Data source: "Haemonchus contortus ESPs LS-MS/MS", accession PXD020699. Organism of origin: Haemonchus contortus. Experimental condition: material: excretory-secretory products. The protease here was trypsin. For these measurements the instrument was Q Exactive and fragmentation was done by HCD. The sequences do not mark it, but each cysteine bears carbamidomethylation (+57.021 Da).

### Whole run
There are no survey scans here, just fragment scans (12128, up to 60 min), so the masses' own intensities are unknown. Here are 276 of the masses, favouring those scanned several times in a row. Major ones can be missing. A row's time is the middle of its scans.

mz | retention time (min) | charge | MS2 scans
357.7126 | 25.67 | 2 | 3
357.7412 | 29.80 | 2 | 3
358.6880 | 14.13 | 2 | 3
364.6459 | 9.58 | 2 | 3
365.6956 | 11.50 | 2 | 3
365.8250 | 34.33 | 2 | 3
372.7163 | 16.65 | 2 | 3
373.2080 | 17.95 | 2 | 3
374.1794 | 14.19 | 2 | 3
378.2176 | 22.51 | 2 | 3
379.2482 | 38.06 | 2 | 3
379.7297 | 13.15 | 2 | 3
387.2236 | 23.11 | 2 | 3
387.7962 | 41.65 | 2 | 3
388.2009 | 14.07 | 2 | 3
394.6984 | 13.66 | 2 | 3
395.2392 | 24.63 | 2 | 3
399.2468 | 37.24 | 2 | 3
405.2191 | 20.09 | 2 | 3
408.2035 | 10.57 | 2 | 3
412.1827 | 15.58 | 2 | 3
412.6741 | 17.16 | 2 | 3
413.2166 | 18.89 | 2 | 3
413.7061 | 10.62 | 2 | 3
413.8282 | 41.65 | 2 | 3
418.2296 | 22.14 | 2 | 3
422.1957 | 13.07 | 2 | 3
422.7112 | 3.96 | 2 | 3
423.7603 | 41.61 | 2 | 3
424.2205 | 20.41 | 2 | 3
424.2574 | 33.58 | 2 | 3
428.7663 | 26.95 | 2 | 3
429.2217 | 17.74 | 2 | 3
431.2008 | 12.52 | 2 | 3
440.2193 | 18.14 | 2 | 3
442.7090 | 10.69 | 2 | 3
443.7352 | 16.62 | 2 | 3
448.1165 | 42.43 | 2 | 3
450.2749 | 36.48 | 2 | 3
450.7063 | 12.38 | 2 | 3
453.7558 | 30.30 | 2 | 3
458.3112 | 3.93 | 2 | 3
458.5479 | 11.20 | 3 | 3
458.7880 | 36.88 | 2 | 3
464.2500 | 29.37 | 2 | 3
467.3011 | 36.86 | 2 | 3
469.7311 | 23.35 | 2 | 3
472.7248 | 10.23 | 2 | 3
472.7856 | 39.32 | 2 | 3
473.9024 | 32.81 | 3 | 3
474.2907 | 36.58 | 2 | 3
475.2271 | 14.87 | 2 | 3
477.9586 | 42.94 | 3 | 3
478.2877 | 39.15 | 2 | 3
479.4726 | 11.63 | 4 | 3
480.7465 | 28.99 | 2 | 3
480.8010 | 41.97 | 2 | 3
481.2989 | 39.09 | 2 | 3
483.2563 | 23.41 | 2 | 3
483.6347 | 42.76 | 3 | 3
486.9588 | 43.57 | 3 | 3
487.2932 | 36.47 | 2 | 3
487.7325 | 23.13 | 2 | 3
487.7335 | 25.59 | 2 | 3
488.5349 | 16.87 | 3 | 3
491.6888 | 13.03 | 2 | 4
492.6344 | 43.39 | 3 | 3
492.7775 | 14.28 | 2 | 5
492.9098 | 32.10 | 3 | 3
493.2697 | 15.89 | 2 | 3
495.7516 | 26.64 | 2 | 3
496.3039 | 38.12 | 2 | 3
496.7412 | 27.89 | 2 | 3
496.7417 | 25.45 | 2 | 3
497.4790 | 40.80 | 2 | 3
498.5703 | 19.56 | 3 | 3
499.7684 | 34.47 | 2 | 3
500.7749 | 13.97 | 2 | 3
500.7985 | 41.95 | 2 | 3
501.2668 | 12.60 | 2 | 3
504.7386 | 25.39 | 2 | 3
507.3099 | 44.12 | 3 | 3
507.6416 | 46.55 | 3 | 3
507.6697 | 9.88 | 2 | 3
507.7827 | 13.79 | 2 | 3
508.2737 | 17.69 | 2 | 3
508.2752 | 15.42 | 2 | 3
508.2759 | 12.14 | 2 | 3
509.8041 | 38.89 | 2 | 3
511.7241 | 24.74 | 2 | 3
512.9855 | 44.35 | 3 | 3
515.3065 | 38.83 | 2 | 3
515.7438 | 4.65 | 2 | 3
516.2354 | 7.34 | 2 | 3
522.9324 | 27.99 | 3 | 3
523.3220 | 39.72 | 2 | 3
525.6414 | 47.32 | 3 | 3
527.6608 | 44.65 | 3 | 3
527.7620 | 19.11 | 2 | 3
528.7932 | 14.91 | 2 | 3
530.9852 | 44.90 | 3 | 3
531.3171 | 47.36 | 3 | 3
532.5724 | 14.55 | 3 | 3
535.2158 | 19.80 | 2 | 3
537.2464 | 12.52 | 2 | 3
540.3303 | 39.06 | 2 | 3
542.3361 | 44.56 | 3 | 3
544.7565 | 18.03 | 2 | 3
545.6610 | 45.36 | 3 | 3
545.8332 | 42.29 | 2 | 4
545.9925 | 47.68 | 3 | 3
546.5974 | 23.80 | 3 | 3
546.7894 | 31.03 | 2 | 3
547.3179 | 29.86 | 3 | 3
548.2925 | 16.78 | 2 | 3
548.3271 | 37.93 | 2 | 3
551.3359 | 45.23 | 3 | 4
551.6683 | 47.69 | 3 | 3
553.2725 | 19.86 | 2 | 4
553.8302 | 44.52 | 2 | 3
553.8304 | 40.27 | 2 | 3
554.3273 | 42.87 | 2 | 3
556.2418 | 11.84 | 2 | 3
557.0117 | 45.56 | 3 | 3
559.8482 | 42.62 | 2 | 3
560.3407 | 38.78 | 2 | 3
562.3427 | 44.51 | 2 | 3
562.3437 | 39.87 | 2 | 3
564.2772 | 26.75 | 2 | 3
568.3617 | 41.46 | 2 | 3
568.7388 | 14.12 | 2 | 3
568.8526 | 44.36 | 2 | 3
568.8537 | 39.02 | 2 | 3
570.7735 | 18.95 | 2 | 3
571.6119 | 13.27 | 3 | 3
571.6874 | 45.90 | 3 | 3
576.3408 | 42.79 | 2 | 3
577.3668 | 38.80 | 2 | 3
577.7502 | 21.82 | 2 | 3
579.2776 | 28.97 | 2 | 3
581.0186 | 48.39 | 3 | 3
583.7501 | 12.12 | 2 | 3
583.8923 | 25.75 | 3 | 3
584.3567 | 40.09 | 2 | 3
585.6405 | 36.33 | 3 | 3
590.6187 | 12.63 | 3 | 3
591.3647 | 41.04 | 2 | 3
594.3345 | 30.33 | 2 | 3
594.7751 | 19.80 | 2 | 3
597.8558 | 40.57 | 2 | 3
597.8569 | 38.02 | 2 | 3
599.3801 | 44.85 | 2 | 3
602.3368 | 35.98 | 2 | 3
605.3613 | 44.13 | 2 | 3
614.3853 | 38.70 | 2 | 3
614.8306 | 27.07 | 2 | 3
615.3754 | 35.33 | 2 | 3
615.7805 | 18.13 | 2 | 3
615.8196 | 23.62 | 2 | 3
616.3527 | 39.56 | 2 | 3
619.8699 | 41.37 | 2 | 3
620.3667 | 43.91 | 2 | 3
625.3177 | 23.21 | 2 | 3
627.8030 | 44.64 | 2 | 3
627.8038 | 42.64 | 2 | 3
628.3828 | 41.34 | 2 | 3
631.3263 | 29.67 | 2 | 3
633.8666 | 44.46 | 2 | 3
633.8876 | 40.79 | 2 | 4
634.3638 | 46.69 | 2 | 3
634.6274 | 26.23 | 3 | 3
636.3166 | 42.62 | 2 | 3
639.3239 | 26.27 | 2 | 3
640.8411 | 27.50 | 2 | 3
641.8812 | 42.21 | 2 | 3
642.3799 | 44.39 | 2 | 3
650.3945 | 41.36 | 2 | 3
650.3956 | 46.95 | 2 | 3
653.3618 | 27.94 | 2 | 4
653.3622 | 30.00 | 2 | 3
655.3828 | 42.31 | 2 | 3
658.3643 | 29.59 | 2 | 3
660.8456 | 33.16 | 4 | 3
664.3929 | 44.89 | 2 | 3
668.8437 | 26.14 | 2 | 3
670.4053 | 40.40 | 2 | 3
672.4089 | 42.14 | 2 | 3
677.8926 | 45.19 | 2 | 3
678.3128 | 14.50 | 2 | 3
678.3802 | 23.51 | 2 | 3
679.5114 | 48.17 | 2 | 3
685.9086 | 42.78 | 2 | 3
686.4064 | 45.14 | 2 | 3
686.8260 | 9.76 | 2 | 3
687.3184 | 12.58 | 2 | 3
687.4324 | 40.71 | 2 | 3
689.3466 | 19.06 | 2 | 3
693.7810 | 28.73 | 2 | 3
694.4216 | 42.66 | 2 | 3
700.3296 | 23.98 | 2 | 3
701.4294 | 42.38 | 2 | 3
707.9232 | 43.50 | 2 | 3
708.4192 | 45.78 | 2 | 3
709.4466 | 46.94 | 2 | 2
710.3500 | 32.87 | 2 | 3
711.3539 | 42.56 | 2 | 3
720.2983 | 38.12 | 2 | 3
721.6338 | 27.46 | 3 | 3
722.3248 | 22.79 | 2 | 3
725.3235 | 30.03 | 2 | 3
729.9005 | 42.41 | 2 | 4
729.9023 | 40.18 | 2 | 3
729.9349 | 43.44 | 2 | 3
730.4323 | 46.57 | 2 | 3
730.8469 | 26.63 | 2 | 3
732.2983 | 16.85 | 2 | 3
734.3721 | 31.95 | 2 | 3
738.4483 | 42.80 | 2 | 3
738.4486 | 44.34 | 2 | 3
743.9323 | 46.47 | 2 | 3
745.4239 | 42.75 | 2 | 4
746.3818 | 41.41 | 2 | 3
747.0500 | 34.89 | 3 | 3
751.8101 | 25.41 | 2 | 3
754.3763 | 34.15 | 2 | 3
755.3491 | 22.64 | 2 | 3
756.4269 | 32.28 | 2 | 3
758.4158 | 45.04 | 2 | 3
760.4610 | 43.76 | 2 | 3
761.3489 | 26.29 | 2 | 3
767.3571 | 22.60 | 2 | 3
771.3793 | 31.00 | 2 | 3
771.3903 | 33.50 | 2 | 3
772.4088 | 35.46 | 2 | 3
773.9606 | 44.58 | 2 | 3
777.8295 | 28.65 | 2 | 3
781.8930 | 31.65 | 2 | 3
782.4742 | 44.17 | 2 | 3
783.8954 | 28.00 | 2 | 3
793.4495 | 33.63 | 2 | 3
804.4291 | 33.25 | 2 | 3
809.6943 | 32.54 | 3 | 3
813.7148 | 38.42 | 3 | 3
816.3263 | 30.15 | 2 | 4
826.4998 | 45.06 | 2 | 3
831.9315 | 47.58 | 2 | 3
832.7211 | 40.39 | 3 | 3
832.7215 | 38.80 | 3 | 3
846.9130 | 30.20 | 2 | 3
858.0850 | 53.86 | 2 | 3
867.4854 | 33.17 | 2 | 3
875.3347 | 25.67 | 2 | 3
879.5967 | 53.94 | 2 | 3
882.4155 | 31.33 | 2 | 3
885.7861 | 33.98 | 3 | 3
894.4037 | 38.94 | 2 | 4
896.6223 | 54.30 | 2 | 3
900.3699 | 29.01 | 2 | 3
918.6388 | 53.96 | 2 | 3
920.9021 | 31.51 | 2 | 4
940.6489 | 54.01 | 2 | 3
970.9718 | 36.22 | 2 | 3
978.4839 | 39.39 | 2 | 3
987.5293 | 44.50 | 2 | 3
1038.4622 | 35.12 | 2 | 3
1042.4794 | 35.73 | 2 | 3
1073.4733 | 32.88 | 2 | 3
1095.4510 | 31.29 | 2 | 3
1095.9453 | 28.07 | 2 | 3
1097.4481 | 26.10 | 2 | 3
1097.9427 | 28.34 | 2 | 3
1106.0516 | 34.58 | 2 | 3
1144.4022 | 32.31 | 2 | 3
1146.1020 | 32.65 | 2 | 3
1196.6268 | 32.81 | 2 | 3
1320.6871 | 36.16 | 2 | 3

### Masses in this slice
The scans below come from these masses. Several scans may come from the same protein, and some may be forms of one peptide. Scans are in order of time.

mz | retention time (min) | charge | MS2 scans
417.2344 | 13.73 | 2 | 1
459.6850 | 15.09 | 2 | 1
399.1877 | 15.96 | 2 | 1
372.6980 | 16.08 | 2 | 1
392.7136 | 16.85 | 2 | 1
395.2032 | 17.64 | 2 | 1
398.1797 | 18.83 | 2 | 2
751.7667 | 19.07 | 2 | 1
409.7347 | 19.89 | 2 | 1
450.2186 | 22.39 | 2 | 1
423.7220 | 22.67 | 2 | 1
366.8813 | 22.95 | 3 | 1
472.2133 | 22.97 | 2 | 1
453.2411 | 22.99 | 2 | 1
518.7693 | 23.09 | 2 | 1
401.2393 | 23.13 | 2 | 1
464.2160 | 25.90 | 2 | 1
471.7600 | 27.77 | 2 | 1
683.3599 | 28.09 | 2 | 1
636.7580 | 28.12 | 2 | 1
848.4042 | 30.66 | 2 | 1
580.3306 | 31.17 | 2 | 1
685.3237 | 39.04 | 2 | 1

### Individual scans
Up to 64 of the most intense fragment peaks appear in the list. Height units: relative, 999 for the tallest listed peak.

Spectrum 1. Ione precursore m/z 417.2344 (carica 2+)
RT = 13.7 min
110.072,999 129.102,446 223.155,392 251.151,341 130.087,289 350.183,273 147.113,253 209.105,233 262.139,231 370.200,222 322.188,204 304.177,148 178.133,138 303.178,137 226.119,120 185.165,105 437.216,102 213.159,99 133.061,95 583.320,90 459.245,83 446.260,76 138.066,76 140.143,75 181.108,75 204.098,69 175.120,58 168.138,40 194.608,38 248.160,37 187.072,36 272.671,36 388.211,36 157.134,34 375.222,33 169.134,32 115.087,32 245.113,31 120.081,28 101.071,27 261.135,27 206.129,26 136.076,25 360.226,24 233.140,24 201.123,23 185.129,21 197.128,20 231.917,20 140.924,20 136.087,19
Candidate: HLHAIDK
Confidence in the match: almost certain, 98%
Other possibilities: none in contention
Protein: WW domain-containing protein (A0A7I4YXI6)
Identified fragments: 110.072 = imm. H, 129.102 = y1-18, 223.155 = a2, 251.151 = b2, 130.087 = y1-17, 147.113 = y1, 209.105 = int HA, 262.139 = y2, 370.200 = b3-18, 322.188 = int LHA, 437.216 = int HAID, 583.320 = y5, 459.245 = b4, 446.260 = y4, 181.108 = int HA-28, 388.211 = b3, 157.134 = int AI-28, 375.222 = y3, 245.113 = y2-17, 233.140 = b2-18, 185.129 = int AI

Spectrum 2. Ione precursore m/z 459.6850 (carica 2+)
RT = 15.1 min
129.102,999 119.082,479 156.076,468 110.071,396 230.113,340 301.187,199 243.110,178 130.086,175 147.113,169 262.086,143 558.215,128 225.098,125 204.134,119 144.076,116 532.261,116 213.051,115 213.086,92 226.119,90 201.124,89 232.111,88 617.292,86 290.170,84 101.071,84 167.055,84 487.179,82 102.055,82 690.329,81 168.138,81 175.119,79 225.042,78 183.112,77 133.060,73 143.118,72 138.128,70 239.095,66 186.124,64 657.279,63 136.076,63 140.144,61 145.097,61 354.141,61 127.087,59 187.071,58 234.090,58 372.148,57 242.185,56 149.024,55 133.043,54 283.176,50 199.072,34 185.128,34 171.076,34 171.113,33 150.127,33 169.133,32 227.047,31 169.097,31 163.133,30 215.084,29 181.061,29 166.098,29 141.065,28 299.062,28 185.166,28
Candidate: TCVADESH
Confidence in the match: almost certain, 99%
Other possibilities: none in contention
Protein: Albumin (ALB, P02769, Bos taurus), a common contaminant
Identified fragments: 156.076 = y1, 110.071 = imm. H, 243.110 = y2, 262.086 = b2, 558.215 = y5, 225.098 = y2-18, 487.179 = y4, 102.055 = imm. E, 657.279 = y6, 354.141 = y3-18, 234.090 = a2, 372.148 = y3, 133.043 = imm. C(cam)

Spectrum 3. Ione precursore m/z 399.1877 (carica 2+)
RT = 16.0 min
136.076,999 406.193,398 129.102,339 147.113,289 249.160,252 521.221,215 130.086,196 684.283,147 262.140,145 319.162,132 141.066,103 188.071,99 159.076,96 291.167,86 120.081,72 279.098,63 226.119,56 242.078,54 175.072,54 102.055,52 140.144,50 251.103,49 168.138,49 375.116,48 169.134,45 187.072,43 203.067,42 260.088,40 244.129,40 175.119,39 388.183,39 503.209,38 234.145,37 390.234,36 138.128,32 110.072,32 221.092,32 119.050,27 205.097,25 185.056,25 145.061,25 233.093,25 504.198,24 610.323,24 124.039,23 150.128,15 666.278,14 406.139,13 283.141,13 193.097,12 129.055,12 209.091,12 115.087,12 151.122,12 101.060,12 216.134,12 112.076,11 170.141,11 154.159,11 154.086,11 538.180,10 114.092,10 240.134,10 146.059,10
Candidate: LYDSGDK
Confidence in the match: almost certain, 99%
Other possibilities: none in contention
Protein: WW domain-containing protein (A0A7I4YXI6)
Identified fragments: 136.076 = imm. Y, 406.193 = y4, 129.102 = y1-18, 147.113 = y1, 249.160 = a2, 521.221 = y5, 130.086 = y1-17, 684.283 = y6, 262.140 = y2, 319.162 = y3, 279.098 = int YD, 242.078 = int DSG-18, 175.072 = int DS-28, 251.103 = int YD-28, 375.116 = int DSGD, 203.067 = int DS, 260.088 = int DSG, 244.129 = y2-18, 388.183 = y4-18, 503.209 = y5-18, 185.056 = int DS-18, 145.061 = int SG, 504.198 = y5-17, 666.278 = y6-18

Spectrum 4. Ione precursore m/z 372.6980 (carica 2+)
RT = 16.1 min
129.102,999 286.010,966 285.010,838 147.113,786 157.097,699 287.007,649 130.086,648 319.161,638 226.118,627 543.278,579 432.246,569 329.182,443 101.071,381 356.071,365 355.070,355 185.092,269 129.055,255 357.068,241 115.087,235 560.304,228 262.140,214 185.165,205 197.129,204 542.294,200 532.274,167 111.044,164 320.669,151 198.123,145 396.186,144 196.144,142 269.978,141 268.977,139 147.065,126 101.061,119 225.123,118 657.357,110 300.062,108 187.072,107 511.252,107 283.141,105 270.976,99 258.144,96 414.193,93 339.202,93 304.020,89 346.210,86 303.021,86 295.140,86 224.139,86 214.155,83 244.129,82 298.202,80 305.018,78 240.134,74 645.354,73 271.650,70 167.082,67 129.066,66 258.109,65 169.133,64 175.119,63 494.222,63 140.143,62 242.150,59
Candidate: SPQLGDK
Confidence in the match: almost certain, 99%
Other possibilities: none in contention
Protein: Fatty-acid and retinol-binding protein 1 (A0A7I4YF74)
Identified fragments: 129.102 = y1-18, 147.113 = y1, 157.097 = a2, 130.086 = y1-17, 319.161 = y3, 543.278 = y5-17, 432.246 = y4, 329.182 = y6^2, 101.071 = imm. Q, 185.092 = b2, 560.304 = y5, 262.140 = y2, 542.294 = y5-18, 320.669 = y6-17^2, 657.357 = y6, 511.252 = int PQLGD, 339.202 = int PQL, 295.140 = b3-18, 244.129 = y2-18, 271.650 = y5-18^2, 167.082 = b2-18

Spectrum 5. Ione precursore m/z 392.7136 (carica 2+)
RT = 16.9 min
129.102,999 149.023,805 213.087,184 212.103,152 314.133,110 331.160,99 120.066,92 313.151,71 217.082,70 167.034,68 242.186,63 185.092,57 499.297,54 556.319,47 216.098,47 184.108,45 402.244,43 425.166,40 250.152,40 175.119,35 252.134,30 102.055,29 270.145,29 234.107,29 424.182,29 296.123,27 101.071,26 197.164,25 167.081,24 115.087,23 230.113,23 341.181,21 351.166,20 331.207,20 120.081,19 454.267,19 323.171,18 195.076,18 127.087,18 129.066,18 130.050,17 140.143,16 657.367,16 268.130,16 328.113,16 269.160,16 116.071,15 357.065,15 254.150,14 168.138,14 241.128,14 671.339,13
Candidate: LKPDPNT
Confidence in the match: almost certain, 98%
Other possibilities: none in contention
Protein: Albumin (ALB, P02769, Bos taurus), a common contaminant
Identified fragments: 314.133 = y3-17, 331.160 = y3, 120.066 = y1, 313.151 = y3-18, 217.082 = y2-17, 242.186 = b2, 216.098 = y2-18, 102.055 = y1-18, 234.107 = y2, 454.267 = b4, 671.339 = y6

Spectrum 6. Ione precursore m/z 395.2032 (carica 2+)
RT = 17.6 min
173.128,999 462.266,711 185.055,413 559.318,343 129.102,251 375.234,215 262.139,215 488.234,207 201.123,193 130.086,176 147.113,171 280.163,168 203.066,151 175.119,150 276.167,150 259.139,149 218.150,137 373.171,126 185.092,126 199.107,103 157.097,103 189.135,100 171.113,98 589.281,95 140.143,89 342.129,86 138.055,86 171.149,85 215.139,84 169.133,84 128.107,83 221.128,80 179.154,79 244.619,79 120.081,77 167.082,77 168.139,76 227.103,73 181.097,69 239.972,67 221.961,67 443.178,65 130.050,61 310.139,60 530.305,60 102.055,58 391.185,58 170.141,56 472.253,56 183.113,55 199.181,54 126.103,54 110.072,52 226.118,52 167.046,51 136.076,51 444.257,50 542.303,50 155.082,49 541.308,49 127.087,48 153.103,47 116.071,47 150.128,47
Candidate: SLTPEDK
Confidence in the match: almost certain, 98%
Other possibilities: none in contention
Protein: Fatty-acid and retinol-binding protein 1 (A0A7I4YF74)
Identified fragments: 173.128 = a2, 129.102 = y1-18, 262.139 = y2, 488.234 = y4, 201.123 = b2, 130.086 = y1-17, 147.113 = y1, 373.171 = y3-18, 589.281 = y5, 342.129 = int PED, 244.619 = y4^2, 443.178 = int TPED, 102.055 = imm. E, 391.185 = y3, 183.113 = b2-18

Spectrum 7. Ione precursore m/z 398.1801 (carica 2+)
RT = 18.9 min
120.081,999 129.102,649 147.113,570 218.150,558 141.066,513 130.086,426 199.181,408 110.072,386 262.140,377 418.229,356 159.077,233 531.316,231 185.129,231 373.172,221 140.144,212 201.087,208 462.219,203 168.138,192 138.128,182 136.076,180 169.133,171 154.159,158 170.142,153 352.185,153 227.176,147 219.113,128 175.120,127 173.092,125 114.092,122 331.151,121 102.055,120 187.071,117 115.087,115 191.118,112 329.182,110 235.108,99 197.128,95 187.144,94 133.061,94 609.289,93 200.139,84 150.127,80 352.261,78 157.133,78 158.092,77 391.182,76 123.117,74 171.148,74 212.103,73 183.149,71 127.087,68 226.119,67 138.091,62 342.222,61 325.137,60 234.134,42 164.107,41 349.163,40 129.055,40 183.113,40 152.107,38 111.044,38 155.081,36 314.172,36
Candidate: ADFAEDK
Confidence in the match: almost certain, 99%
Other possibilities: none in contention
Protein: Albumin (ALB, P02769, Bos taurus), a common contaminant
Identified fragments: 120.081 = imm. F, 129.102 = y1-18, 147.113 = y1, 130.086 = y1-17, 262.140 = y2, 159.077 = a2, 373.172 = y3-18, 462.219 = y4, 102.055 = imm. E, 187.071 = b2, 609.289 = y5, 391.182 = y3

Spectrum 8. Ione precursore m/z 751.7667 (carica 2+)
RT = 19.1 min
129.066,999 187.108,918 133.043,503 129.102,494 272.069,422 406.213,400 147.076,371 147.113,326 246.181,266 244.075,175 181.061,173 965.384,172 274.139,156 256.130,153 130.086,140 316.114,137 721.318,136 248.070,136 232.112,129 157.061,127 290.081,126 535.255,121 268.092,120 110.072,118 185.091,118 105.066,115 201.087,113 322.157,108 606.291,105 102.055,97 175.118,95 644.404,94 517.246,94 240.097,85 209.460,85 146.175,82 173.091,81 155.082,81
Candidate: ECSCDEDAECVK isolated at M+1
Confidence in the match: almost certain, 99%
Other possibilities: none in contention
Protein: Uncharacterized protein (A0A7I4Y391)
Identified fragments: 133.043 = imm. C(cam), 129.102 = y1-18, 272.069 = b2-18, 406.213 = y3, 147.113 = y1, 246.181 = y2, 965.384 = y8, 130.086 = y1-17, 316.114 = int EDA, 721.318 = y6, 290.081 = b2, 535.255 = y4, 606.291 = y5, 102.055 = a1, 517.246 = y4-18

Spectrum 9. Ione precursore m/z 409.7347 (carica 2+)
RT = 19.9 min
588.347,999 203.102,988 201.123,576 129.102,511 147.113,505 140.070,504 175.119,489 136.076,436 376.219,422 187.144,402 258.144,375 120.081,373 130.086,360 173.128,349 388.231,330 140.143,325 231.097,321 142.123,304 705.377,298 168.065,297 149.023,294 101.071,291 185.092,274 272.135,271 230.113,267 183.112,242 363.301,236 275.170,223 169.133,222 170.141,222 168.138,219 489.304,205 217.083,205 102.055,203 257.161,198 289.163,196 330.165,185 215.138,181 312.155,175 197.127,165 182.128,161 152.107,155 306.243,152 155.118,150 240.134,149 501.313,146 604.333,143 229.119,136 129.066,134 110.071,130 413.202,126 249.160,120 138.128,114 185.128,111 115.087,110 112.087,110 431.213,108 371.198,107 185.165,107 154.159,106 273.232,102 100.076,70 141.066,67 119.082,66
Candidate: ITDLTQK
Confidence in the match: almost certain, 99%
Other possibilities: none in contention
Protein: Fatty-acid and retinol-binding protein 1 (A0A7I4YF74)
Identified fragments: 129.102 = y1-18, 147.113 = y1, 376.219 = y3, 187.144 = a2, 258.144 = y2-17, 130.086 = y1-17, 705.377 = y6, 101.071 = imm. Q, 275.170 = y2, 489.304 = y4, 257.161 = y2-18, 330.165 = b3, 215.138 = b2, 312.155 = b3-18, 197.127 = b2-18, 604.333 = y5, 431.213 = int TDLT

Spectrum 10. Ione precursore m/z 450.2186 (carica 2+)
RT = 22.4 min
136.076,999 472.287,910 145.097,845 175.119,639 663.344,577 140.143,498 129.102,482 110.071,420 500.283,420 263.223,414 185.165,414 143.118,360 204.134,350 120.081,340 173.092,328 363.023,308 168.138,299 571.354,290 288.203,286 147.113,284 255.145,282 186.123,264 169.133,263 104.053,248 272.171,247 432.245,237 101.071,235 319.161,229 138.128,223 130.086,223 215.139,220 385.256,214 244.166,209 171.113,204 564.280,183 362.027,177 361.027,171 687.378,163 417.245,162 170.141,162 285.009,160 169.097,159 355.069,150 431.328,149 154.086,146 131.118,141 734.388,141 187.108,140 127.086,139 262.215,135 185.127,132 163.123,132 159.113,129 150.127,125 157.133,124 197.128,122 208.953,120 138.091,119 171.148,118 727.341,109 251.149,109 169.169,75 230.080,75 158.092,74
Candidate: ATYM(+15.99)ELR
Confidence in the match: highly likely, 85%
Other possibilities: none in contention
Identified fragments: 136.076 = imm. Y, 145.097 = a2, 175.119 = y1, 663.344 = y5-64, 500.283 = y4-64, 173.092 = b2, 288.203 = y2, 104.053 = imm. M, 564.280 = y4, 417.245 = y3, 727.341 = y5, 158.092 = y1-17

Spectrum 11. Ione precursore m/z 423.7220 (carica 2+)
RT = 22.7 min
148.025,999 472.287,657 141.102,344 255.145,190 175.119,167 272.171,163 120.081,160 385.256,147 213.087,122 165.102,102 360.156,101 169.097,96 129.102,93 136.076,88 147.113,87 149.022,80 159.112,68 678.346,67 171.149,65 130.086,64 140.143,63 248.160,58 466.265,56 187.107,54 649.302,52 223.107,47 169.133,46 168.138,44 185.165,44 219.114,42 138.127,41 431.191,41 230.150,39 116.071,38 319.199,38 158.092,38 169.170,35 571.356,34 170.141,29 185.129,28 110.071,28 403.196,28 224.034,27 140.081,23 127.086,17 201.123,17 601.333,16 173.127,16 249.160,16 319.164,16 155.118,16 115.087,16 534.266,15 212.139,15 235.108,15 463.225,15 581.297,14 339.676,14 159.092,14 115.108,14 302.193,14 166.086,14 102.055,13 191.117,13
Candidate: PAPDFATK
Confidence in the match: highly likely, 95%
Other possibilities: none in contention
Protein: thioredoxin-dependent peroxiredoxin (Q6J3P3)
Identified fragments: 141.102 = a2, 120.081 = imm. F, 360.156 = int PDF, 169.097 = b2, 129.102 = y1-18, 147.113 = y1, 678.346 = y6, 130.086 = y1-17, 248.160 = y2, 466.265 = y4, 431.191 = int APDF, 230.150 = y2-18, 319.199 = y3, 581.297 = y5, 339.676 = y6^2

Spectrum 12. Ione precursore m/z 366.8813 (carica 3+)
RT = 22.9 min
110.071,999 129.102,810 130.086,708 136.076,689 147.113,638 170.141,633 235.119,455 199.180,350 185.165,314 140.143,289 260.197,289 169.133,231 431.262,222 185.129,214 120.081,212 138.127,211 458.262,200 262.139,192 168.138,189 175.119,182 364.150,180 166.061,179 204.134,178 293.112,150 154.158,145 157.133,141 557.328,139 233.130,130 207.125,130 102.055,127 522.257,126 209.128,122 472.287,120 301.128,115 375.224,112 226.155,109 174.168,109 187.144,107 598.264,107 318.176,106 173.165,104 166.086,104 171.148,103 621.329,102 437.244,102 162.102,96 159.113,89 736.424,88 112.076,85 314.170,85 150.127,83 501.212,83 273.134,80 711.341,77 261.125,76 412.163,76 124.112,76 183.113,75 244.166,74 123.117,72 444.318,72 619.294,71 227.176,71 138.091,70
Candidate: KPHYEALLK
Confidence in the match: almost certain, 99%
Other possibilities: none in contention
Protein: Parasitic stage specific protein 2 (E0YDP1)
Identified fragments: 110.071 = imm. H, 129.102 = y1-18, 130.086 = y1-17, 136.076 = imm. Y, 147.113 = y1, 260.197 = y2, 364.150 = int YEA, 102.055 = imm. E, 209.128 = b2-17, 226.155 = b2, 187.144 = y3^2, 598.264 = int PHYEA, 437.244 = y7^2, 736.424 = y6, 314.170 = int EAL, 501.212 = int HYEA, 711.341 = int PHYEAL, 444.318 = y4

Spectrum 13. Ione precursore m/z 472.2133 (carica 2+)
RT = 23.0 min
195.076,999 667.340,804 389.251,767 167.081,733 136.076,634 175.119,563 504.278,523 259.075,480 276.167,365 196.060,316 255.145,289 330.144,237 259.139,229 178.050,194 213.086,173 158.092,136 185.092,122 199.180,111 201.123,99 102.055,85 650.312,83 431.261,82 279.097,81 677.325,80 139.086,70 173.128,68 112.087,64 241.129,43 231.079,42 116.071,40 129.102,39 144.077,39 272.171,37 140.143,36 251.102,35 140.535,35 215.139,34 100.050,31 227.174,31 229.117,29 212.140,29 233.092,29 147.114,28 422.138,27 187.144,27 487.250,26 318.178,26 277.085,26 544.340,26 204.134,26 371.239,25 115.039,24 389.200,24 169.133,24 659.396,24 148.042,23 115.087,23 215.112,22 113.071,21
Candidate: EM(+15.99)YDITR
Confidence in the match: almost certain, 99%
Other possibilities: none in contention
Protein: Fatty-acid and retinol-binding protein 1 (A0A7I4YF74)
Identified fragments: 667.340 = y5, 389.251 = y3, 136.076 = imm. Y, 175.119 = y1, 504.278 = y4, 259.075 = b2-18, 276.167 = y2, 259.139 = y2-17, 213.086 = b2-64, 158.092 = y1-17, 201.123 = int DI-28, 102.055 = a1, 650.312 = y5-17, 279.097 = int YD, 112.087 = imm. R-17, 251.102 = int YD-28, 215.139 = int IT, 229.117 = int DI, 422.138 = b3-18, 187.144 = int IT-28, 487.250 = y4-17, 277.085 = b2, 371.239 = y3-18

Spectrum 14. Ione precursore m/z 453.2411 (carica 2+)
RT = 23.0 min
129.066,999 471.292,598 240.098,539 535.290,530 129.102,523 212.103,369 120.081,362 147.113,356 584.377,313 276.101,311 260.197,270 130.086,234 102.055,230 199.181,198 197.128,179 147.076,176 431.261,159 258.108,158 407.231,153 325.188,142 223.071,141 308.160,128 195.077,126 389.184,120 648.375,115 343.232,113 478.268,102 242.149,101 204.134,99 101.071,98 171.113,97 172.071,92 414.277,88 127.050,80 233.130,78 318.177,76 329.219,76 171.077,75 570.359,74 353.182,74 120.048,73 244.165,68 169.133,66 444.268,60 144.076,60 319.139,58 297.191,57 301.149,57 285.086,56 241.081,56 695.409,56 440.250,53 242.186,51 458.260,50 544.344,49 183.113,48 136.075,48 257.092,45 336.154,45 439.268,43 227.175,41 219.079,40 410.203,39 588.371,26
Candidate: EQIGAM(+15.99)LK
Confidence in the match: almost certain, 99%
Other possibilities: none in contention
Protein: Parasitic stage specific protein 2 (E0YDP1)
Identified fragments: 471.292 = y5-64, 240.098 = b2-18, 535.290 = y5, 129.102 = y1-18, 147.113 = y1, 584.377 = y6-64, 276.101 = int GAM(+15.99), 260.197 = y2, 130.086 = y1-17, 102.055 = a1, 258.108 = b2, 407.231 = y3, 389.184 = int IGAM(+15.99), 648.375 = y6, 343.232 = y3-64, 478.268 = y4, 242.149 = int IGA, 101.071 = imm. Q, 353.182 = b3-18, 241.081 = b2-17, 242.186 = y2-18, 410.203 = b4-18

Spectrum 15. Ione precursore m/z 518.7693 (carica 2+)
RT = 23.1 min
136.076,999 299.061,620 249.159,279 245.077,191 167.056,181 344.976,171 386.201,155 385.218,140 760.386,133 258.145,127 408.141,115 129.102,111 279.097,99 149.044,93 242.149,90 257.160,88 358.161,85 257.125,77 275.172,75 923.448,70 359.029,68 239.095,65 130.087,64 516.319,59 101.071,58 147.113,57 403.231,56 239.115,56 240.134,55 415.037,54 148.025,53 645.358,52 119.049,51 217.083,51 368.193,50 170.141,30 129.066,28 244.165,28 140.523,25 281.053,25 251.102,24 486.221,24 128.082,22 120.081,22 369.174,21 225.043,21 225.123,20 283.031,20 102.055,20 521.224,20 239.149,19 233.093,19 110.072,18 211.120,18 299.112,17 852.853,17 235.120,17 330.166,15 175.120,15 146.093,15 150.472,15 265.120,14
Candidate: IYDEIQQK
Confidence in the match: almost certain, 99%
Other possibilities: none in contention
Protein: Fatty-acid and retinol-binding protein 1 (A0A7I4YF74)
Identified fragments: 136.076 = imm. Y, 249.159 = a2, 245.077 = int DE, 386.201 = y3-17, 385.218 = y3-18, 760.386 = y6, 258.145 = y2-17, 408.141 = int YDE, 129.102 = y1-18, 279.097 = int YD, 242.149 = int IQ, 257.160 = y2-18, 358.161 = int DEI, 257.125 = int QQ, 275.172 = y2, 923.448 = y7, 130.087 = y1-17, 516.319 = y4, 101.071 = imm. Q, 147.113 = y1, 403.231 = y3, 645.358 = y5, 217.083 = int DE-28, 251.102 = int YD-28, 486.221 = int DEIQ, 102.055 = imm. E, 521.224 = b4

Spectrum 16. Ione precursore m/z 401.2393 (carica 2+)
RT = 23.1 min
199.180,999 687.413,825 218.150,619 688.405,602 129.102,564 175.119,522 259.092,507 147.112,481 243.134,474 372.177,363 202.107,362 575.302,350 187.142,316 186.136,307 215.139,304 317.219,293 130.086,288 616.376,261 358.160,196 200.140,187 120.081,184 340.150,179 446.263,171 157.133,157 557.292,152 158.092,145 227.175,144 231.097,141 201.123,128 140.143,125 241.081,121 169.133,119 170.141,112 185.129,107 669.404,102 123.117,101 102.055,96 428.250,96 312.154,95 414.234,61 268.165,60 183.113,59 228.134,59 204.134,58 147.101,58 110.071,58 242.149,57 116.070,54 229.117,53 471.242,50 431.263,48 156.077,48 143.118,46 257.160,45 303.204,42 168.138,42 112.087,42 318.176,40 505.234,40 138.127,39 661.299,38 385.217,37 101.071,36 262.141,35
Candidate: ILEEVAK
Confidence in the match: almost certain, 99%
Other possibilities: none in contention
Protein: Fatty-acid and retinol-binding protein 1 (A0A7I4YF74)
Identified fragments: 199.180 = a2, 218.150 = y2, 129.102 = y1-18, 147.112 = y1, 372.177 = int LEE, 575.302 = y5, 317.219 = y3, 130.086 = y1-17, 358.160 = int EEV, 200.140 = y2-18, 340.150 = int EEV-18, 446.263 = y4, 557.292 = y5-18, 227.175 = b2, 201.123 = y2-17, 102.055 = imm. E, 428.250 = y4-18, 471.242 = int LEEV

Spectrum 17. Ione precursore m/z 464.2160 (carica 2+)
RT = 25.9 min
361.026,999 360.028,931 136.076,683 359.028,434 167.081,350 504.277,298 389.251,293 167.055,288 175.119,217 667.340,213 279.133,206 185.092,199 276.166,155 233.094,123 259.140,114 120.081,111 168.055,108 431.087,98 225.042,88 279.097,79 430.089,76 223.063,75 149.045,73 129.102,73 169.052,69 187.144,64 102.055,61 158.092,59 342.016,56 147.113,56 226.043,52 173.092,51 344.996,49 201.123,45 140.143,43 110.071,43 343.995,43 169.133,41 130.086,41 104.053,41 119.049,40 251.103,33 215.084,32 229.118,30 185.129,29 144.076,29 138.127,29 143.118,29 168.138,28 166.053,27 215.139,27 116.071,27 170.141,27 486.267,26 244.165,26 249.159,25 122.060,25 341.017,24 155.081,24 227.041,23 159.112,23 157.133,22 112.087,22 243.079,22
Compared with scan 13, the neutral mass is about 15.99 Da lighter. The peaks in common include scan 13's y1, y2, y3, y4 and y5.
Candidate: EMYDITR
Confidence in the match: almost certain, 99%
Other possibilities: none in contention
Protein: Fatty-acid and retinol-binding protein 1 (A0A7I4YF74)
Identified fragments: 136.076 = imm. Y, 504.277 = y4, 389.251 = y3, 175.119 = y1, 667.340 = y5, 276.166 = y2, 233.094 = a2, 259.140 = y2-17, 102.055 = a1, 158.092 = y1-17, 104.053 = imm. M, 486.267 = y4-18, 112.087 = imm. R-17, 243.079 = b2-18

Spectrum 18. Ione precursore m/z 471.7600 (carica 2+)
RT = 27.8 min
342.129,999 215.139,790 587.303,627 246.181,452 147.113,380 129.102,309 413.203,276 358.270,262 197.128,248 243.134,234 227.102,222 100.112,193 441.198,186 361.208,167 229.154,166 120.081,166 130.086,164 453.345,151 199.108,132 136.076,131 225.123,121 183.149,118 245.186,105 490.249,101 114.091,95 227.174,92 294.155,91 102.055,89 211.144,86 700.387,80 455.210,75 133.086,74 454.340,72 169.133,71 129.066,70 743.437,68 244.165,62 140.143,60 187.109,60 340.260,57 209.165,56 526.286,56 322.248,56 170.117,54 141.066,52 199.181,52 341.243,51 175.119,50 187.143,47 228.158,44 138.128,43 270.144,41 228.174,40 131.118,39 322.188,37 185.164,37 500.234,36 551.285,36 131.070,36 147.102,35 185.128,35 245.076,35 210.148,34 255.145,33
Candidate: ELLPEDVK
Confidence in the match: almost certain, 99%
Other possibilities: none in contention
Protein: Fatty-acid and retinol-binding protein 1 (A0A7I4YF74)
Identified fragments: 342.129 = int PED, 215.139 = a2, 587.303 = y5, 246.181 = y2, 147.113 = y1, 129.102 = y1-18, 243.134 = b2, 441.198 = int PEDV, 361.208 = y3, 229.154 = y2-17, 130.086 = y1-17, 225.123 = b2-18, 490.249 = y4, 294.155 = y5^2, 102.055 = a1, 700.387 = y6, 455.210 = int LPED

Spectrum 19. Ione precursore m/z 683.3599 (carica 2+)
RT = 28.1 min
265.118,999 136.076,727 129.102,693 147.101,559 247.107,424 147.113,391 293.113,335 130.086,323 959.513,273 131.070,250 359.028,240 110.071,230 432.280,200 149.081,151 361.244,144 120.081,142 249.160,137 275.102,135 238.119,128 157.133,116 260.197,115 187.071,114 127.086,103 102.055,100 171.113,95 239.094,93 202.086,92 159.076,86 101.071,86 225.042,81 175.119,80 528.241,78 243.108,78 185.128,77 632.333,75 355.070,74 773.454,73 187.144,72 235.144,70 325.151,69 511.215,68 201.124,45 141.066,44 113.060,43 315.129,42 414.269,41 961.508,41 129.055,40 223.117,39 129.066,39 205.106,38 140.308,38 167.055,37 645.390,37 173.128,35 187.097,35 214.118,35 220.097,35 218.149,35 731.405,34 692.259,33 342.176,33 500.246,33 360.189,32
Candidate: EYIGEQNVATIK isolated at M+1
Confidence in the match: almost certain, 99%
Other possibilities: none in contention
Protein: WW domain-containing protein (A0A7I4YXI6)
Identified fragments: 265.118 = a2, 136.076 = imm. Y, 129.102 = y1-18, 147.113 = y1, 293.113 = b2, 130.086 = y1-17, 959.513 = y9, 432.280 = y4, 361.244 = y3, 275.102 = b2-18, 260.197 = y2, 187.071 = int GE, 102.055 = a1, 171.113 = int IG, 159.076 = int GE-28, 101.071 = imm. Q, 243.108 = int QN, 773.454 = y7, 315.129 = int GEQ, 414.269 = y4-18, 645.390 = y6, 214.118 = int NV, 342.176 = int QNV

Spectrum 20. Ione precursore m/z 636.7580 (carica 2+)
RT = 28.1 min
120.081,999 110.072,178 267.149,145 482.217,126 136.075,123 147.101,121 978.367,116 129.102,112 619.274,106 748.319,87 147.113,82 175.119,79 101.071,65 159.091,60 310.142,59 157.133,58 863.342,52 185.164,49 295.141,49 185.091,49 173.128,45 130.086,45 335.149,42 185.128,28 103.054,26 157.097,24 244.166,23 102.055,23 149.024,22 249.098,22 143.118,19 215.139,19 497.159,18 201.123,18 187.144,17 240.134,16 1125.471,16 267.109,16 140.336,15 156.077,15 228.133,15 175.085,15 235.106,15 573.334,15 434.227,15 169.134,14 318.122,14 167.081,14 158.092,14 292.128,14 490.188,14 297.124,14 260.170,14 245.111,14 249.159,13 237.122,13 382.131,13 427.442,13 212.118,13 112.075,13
Candidate: FFDDEHFCR
Confidence in the match: almost certain, 99%
Other possibilities: none in contention
Protein: NIM-2 protein (A0A7I4YSC0)
Identified fragments: 120.081 = imm. F, 110.072 = imm. H, 267.149 = a2, 482.217 = y3, 978.367 = y7, 619.274 = y4, 748.319 = y5, 175.119 = y1, 310.142 = y4^2, 863.342 = y6, 295.141 = b2, 335.149 = y2, 102.055 = imm. E, 249.098 = int EH-18, 497.159 = int DDEH, 267.109 = int EH, 318.122 = y2-17, 158.092 = y1-17

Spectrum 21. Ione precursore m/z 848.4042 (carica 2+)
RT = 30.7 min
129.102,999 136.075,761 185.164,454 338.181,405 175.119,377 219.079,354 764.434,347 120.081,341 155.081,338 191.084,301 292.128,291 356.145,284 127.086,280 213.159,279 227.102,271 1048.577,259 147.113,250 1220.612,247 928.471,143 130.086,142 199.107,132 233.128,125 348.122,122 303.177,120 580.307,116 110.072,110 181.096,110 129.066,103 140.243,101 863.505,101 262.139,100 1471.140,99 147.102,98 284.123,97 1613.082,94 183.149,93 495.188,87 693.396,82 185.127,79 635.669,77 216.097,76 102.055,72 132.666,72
Candidate: M(+15.99)AEGAGDGQVAIIEYR
Confidence in the match: almost certain, 99%
Other possibilities: none in contention
Protein: Translationally-controlled tumor protein homolog (A0A7I5EE39)
Identified fragments: 136.075 = imm. Y, 338.181 = y2, 175.119 = y1, 219.079 = b2, 764.434 = y6, 155.081 = b2-64, 191.084 = a2, 1048.577 = y9, 1220.612 = y11, 348.122 = b3, 580.307 = y4, 863.505 = y7, 284.123 = b3-64, 693.396 = y5, 102.055 = imm. E

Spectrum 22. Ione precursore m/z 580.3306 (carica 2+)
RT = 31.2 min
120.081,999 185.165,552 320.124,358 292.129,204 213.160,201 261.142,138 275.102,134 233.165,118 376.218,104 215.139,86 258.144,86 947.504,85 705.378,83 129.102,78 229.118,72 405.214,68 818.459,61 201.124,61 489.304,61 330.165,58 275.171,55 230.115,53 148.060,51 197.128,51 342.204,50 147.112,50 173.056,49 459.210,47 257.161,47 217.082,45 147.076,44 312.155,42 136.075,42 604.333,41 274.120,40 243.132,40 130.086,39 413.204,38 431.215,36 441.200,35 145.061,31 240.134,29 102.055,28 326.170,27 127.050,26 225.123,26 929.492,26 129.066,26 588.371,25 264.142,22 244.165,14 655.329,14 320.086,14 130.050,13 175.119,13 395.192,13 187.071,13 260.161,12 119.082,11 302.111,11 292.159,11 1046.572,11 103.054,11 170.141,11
Against scan 9, this peptide measures about 341.19 Da heavier. The peaks in common include scan 9's y1, y2, y3, y4, y5 and y6.
Candidate: IVEITDLTQK
Confidence in the match: almost certain, 99%
Other possibilities: none in contention
Protein: Fatty-acid and retinol-binding protein 1 (A0A7I4YF74)
Identified fragments: 185.165 = a2, 213.160 = b2, 376.218 = y3, 258.144 = y2-17, 947.504 = y8, 705.378 = y6, 129.102 = y1-18, 818.459 = y7, 489.304 = y4, 330.165 = int ITD, 275.171 = y2, 342.204 = b3, 147.112 = y1, 459.210 = int EITD, 257.161 = y2-18, 312.155 = int ITD-18, 604.333 = y5, 130.086 = y1-17, 431.215 = int TDLT, 102.055 = imm. E, 929.492 = y8-18, 1046.572 = y9

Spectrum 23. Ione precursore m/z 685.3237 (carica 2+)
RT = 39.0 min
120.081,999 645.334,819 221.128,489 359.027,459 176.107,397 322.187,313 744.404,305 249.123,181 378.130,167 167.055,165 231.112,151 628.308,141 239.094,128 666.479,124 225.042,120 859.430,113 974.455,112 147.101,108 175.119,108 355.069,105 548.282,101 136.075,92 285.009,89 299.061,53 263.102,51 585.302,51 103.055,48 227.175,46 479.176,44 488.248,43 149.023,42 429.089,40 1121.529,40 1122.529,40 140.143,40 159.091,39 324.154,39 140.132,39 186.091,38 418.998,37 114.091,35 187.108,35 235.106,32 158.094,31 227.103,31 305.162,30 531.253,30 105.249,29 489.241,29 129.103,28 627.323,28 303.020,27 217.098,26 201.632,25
Candidate: FTFDDVPPEFR
Confidence in the match: almost certain, 99%
Other possibilities: none in contention
Protein: Fatty-acid and retinol-binding protein 1 (A0A7I4YF74)
Identified fragments: 120.081 = imm. F, 645.334 = y5, 221.128 = a2, 322.187 = y2, 744.404 = y6, 249.123 = b2, 378.130 = int FDD, 231.112 = b2-18, 628.308 = y5-17, 859.430 = y7, 974.455 = y8, 175.119 = y1, 548.282 = y4, 263.102 = int FD, 479.176 = int TFDD, 1121.529 = y9, 1122.529 = y9 isotope, 324.154 = int PPE, 235.106 = int FD-28, 158.094 = y1-17, 227.103 = int PE, 305.162 = y2-17, 531.253 = y4-17, 627.323 = y5-18

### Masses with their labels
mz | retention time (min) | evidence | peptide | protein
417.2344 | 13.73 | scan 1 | HLHAIDK | WW domain-containing protein (A0A7I4YXI6)
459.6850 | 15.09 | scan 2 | TCVADESH | ALB of Bos taurus, a contaminant
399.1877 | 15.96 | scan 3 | LYDSGDK | WW domain-containing protein (A0A7I4YXI6)
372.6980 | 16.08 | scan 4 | SPQLGDK | Fatty-acid and retinol-binding protein 1 (A0A7I4YF74)
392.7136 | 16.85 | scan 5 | LKPDPNT | ALB of Bos taurus, a contaminant
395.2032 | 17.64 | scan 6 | SLTPEDK | Fatty-acid and retinol-binding protein 1 (A0A7I4YF74)
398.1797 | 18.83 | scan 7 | ADFAEDK | ALB of Bos taurus, a contaminant
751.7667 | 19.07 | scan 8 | ECSCDEDAECVK isolated at M+1 | Uncharacterized protein (A0A7I4Y391)
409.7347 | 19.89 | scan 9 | ITDLTQK | Fatty-acid and retinol-binding protein 1 (A0A7I4YF74)
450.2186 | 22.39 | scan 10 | ATYM(+15.99)ELR | -
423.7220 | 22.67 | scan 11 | PAPDFATK | thioredoxin-dependent peroxiredoxin (Q6J3P3)
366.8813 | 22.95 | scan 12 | KPHYEALLK | Parasitic stage specific protein 2 (E0YDP1)
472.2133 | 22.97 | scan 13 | EM(+15.99)YDITR | Fatty-acid and retinol-binding protein 1 (A0A7I4YF74)
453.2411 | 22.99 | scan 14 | EQIGAM(+15.99)LK | Parasitic stage specific protein 2 (E0YDP1)
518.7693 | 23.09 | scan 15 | IYDEIQQK | Fatty-acid and retinol-binding protein 1 (A0A7I4YF74)
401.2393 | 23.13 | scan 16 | ILEEVAK | Fatty-acid and retinol-binding protein 1 (A0A7I4YF74)
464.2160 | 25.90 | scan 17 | EMYDITR | Fatty-acid and retinol-binding protein 1 (A0A7I4YF74)
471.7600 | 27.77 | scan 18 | ELLPEDVK | Fatty-acid and retinol-binding protein 1 (A0A7I4YF74)
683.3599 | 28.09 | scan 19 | EYIGEQNVATIK isolated at M+1 | WW domain-containing protein (A0A7I4YXI6)
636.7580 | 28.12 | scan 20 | FFDDEHFCR | NIM-2 protein (A0A7I4YSC0)
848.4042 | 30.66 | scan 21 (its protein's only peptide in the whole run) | M(+15.99)AEGAGDGQVAIIEYR | Translationally-controlled tumor protein homolog (A0A7I5EE39) (rests on one peptide)
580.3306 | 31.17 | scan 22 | IVEITDLTQK | Fatty-acid and retinol-binding protein 1 (A0A7I4YF74)
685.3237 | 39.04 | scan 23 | FTFDDVPPEFR | Fatty-acid and retinol-binding protein 1 (A0A7I4YF74)

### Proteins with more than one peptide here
- Scans 1, 3 and 19: 3 peptides of WW domain-containing protein (A0A7I4YXI6). These scans cover residues 386-392, 941-947 and 1515-1526 of its 1615 residues.
- Scans 2, 5 and 7: 3 peptides of Albumin (ALB, P02769, Bos taurus), a common contaminant. These scans cover residues 76-83, 139-145 and 330-336 of its 607 residues.
- Scans 4, 6, 9, 13, 15, 16, 17, 18, 22 and 23: 9 peptides of Fatty-acid and retinol-binding protein 1 (A0A7I4YF74). These scans cover residues 19-37, 42-48, 50-56, 76-82, 86-93, 107-113 and 127-136 of its 179 residues.
- Scans 12 and 14: 2 peptides of Parasitic stage specific protein 2 (E0YDP1). These scans cover residues 11-19 and 51-58 of its 123 residues.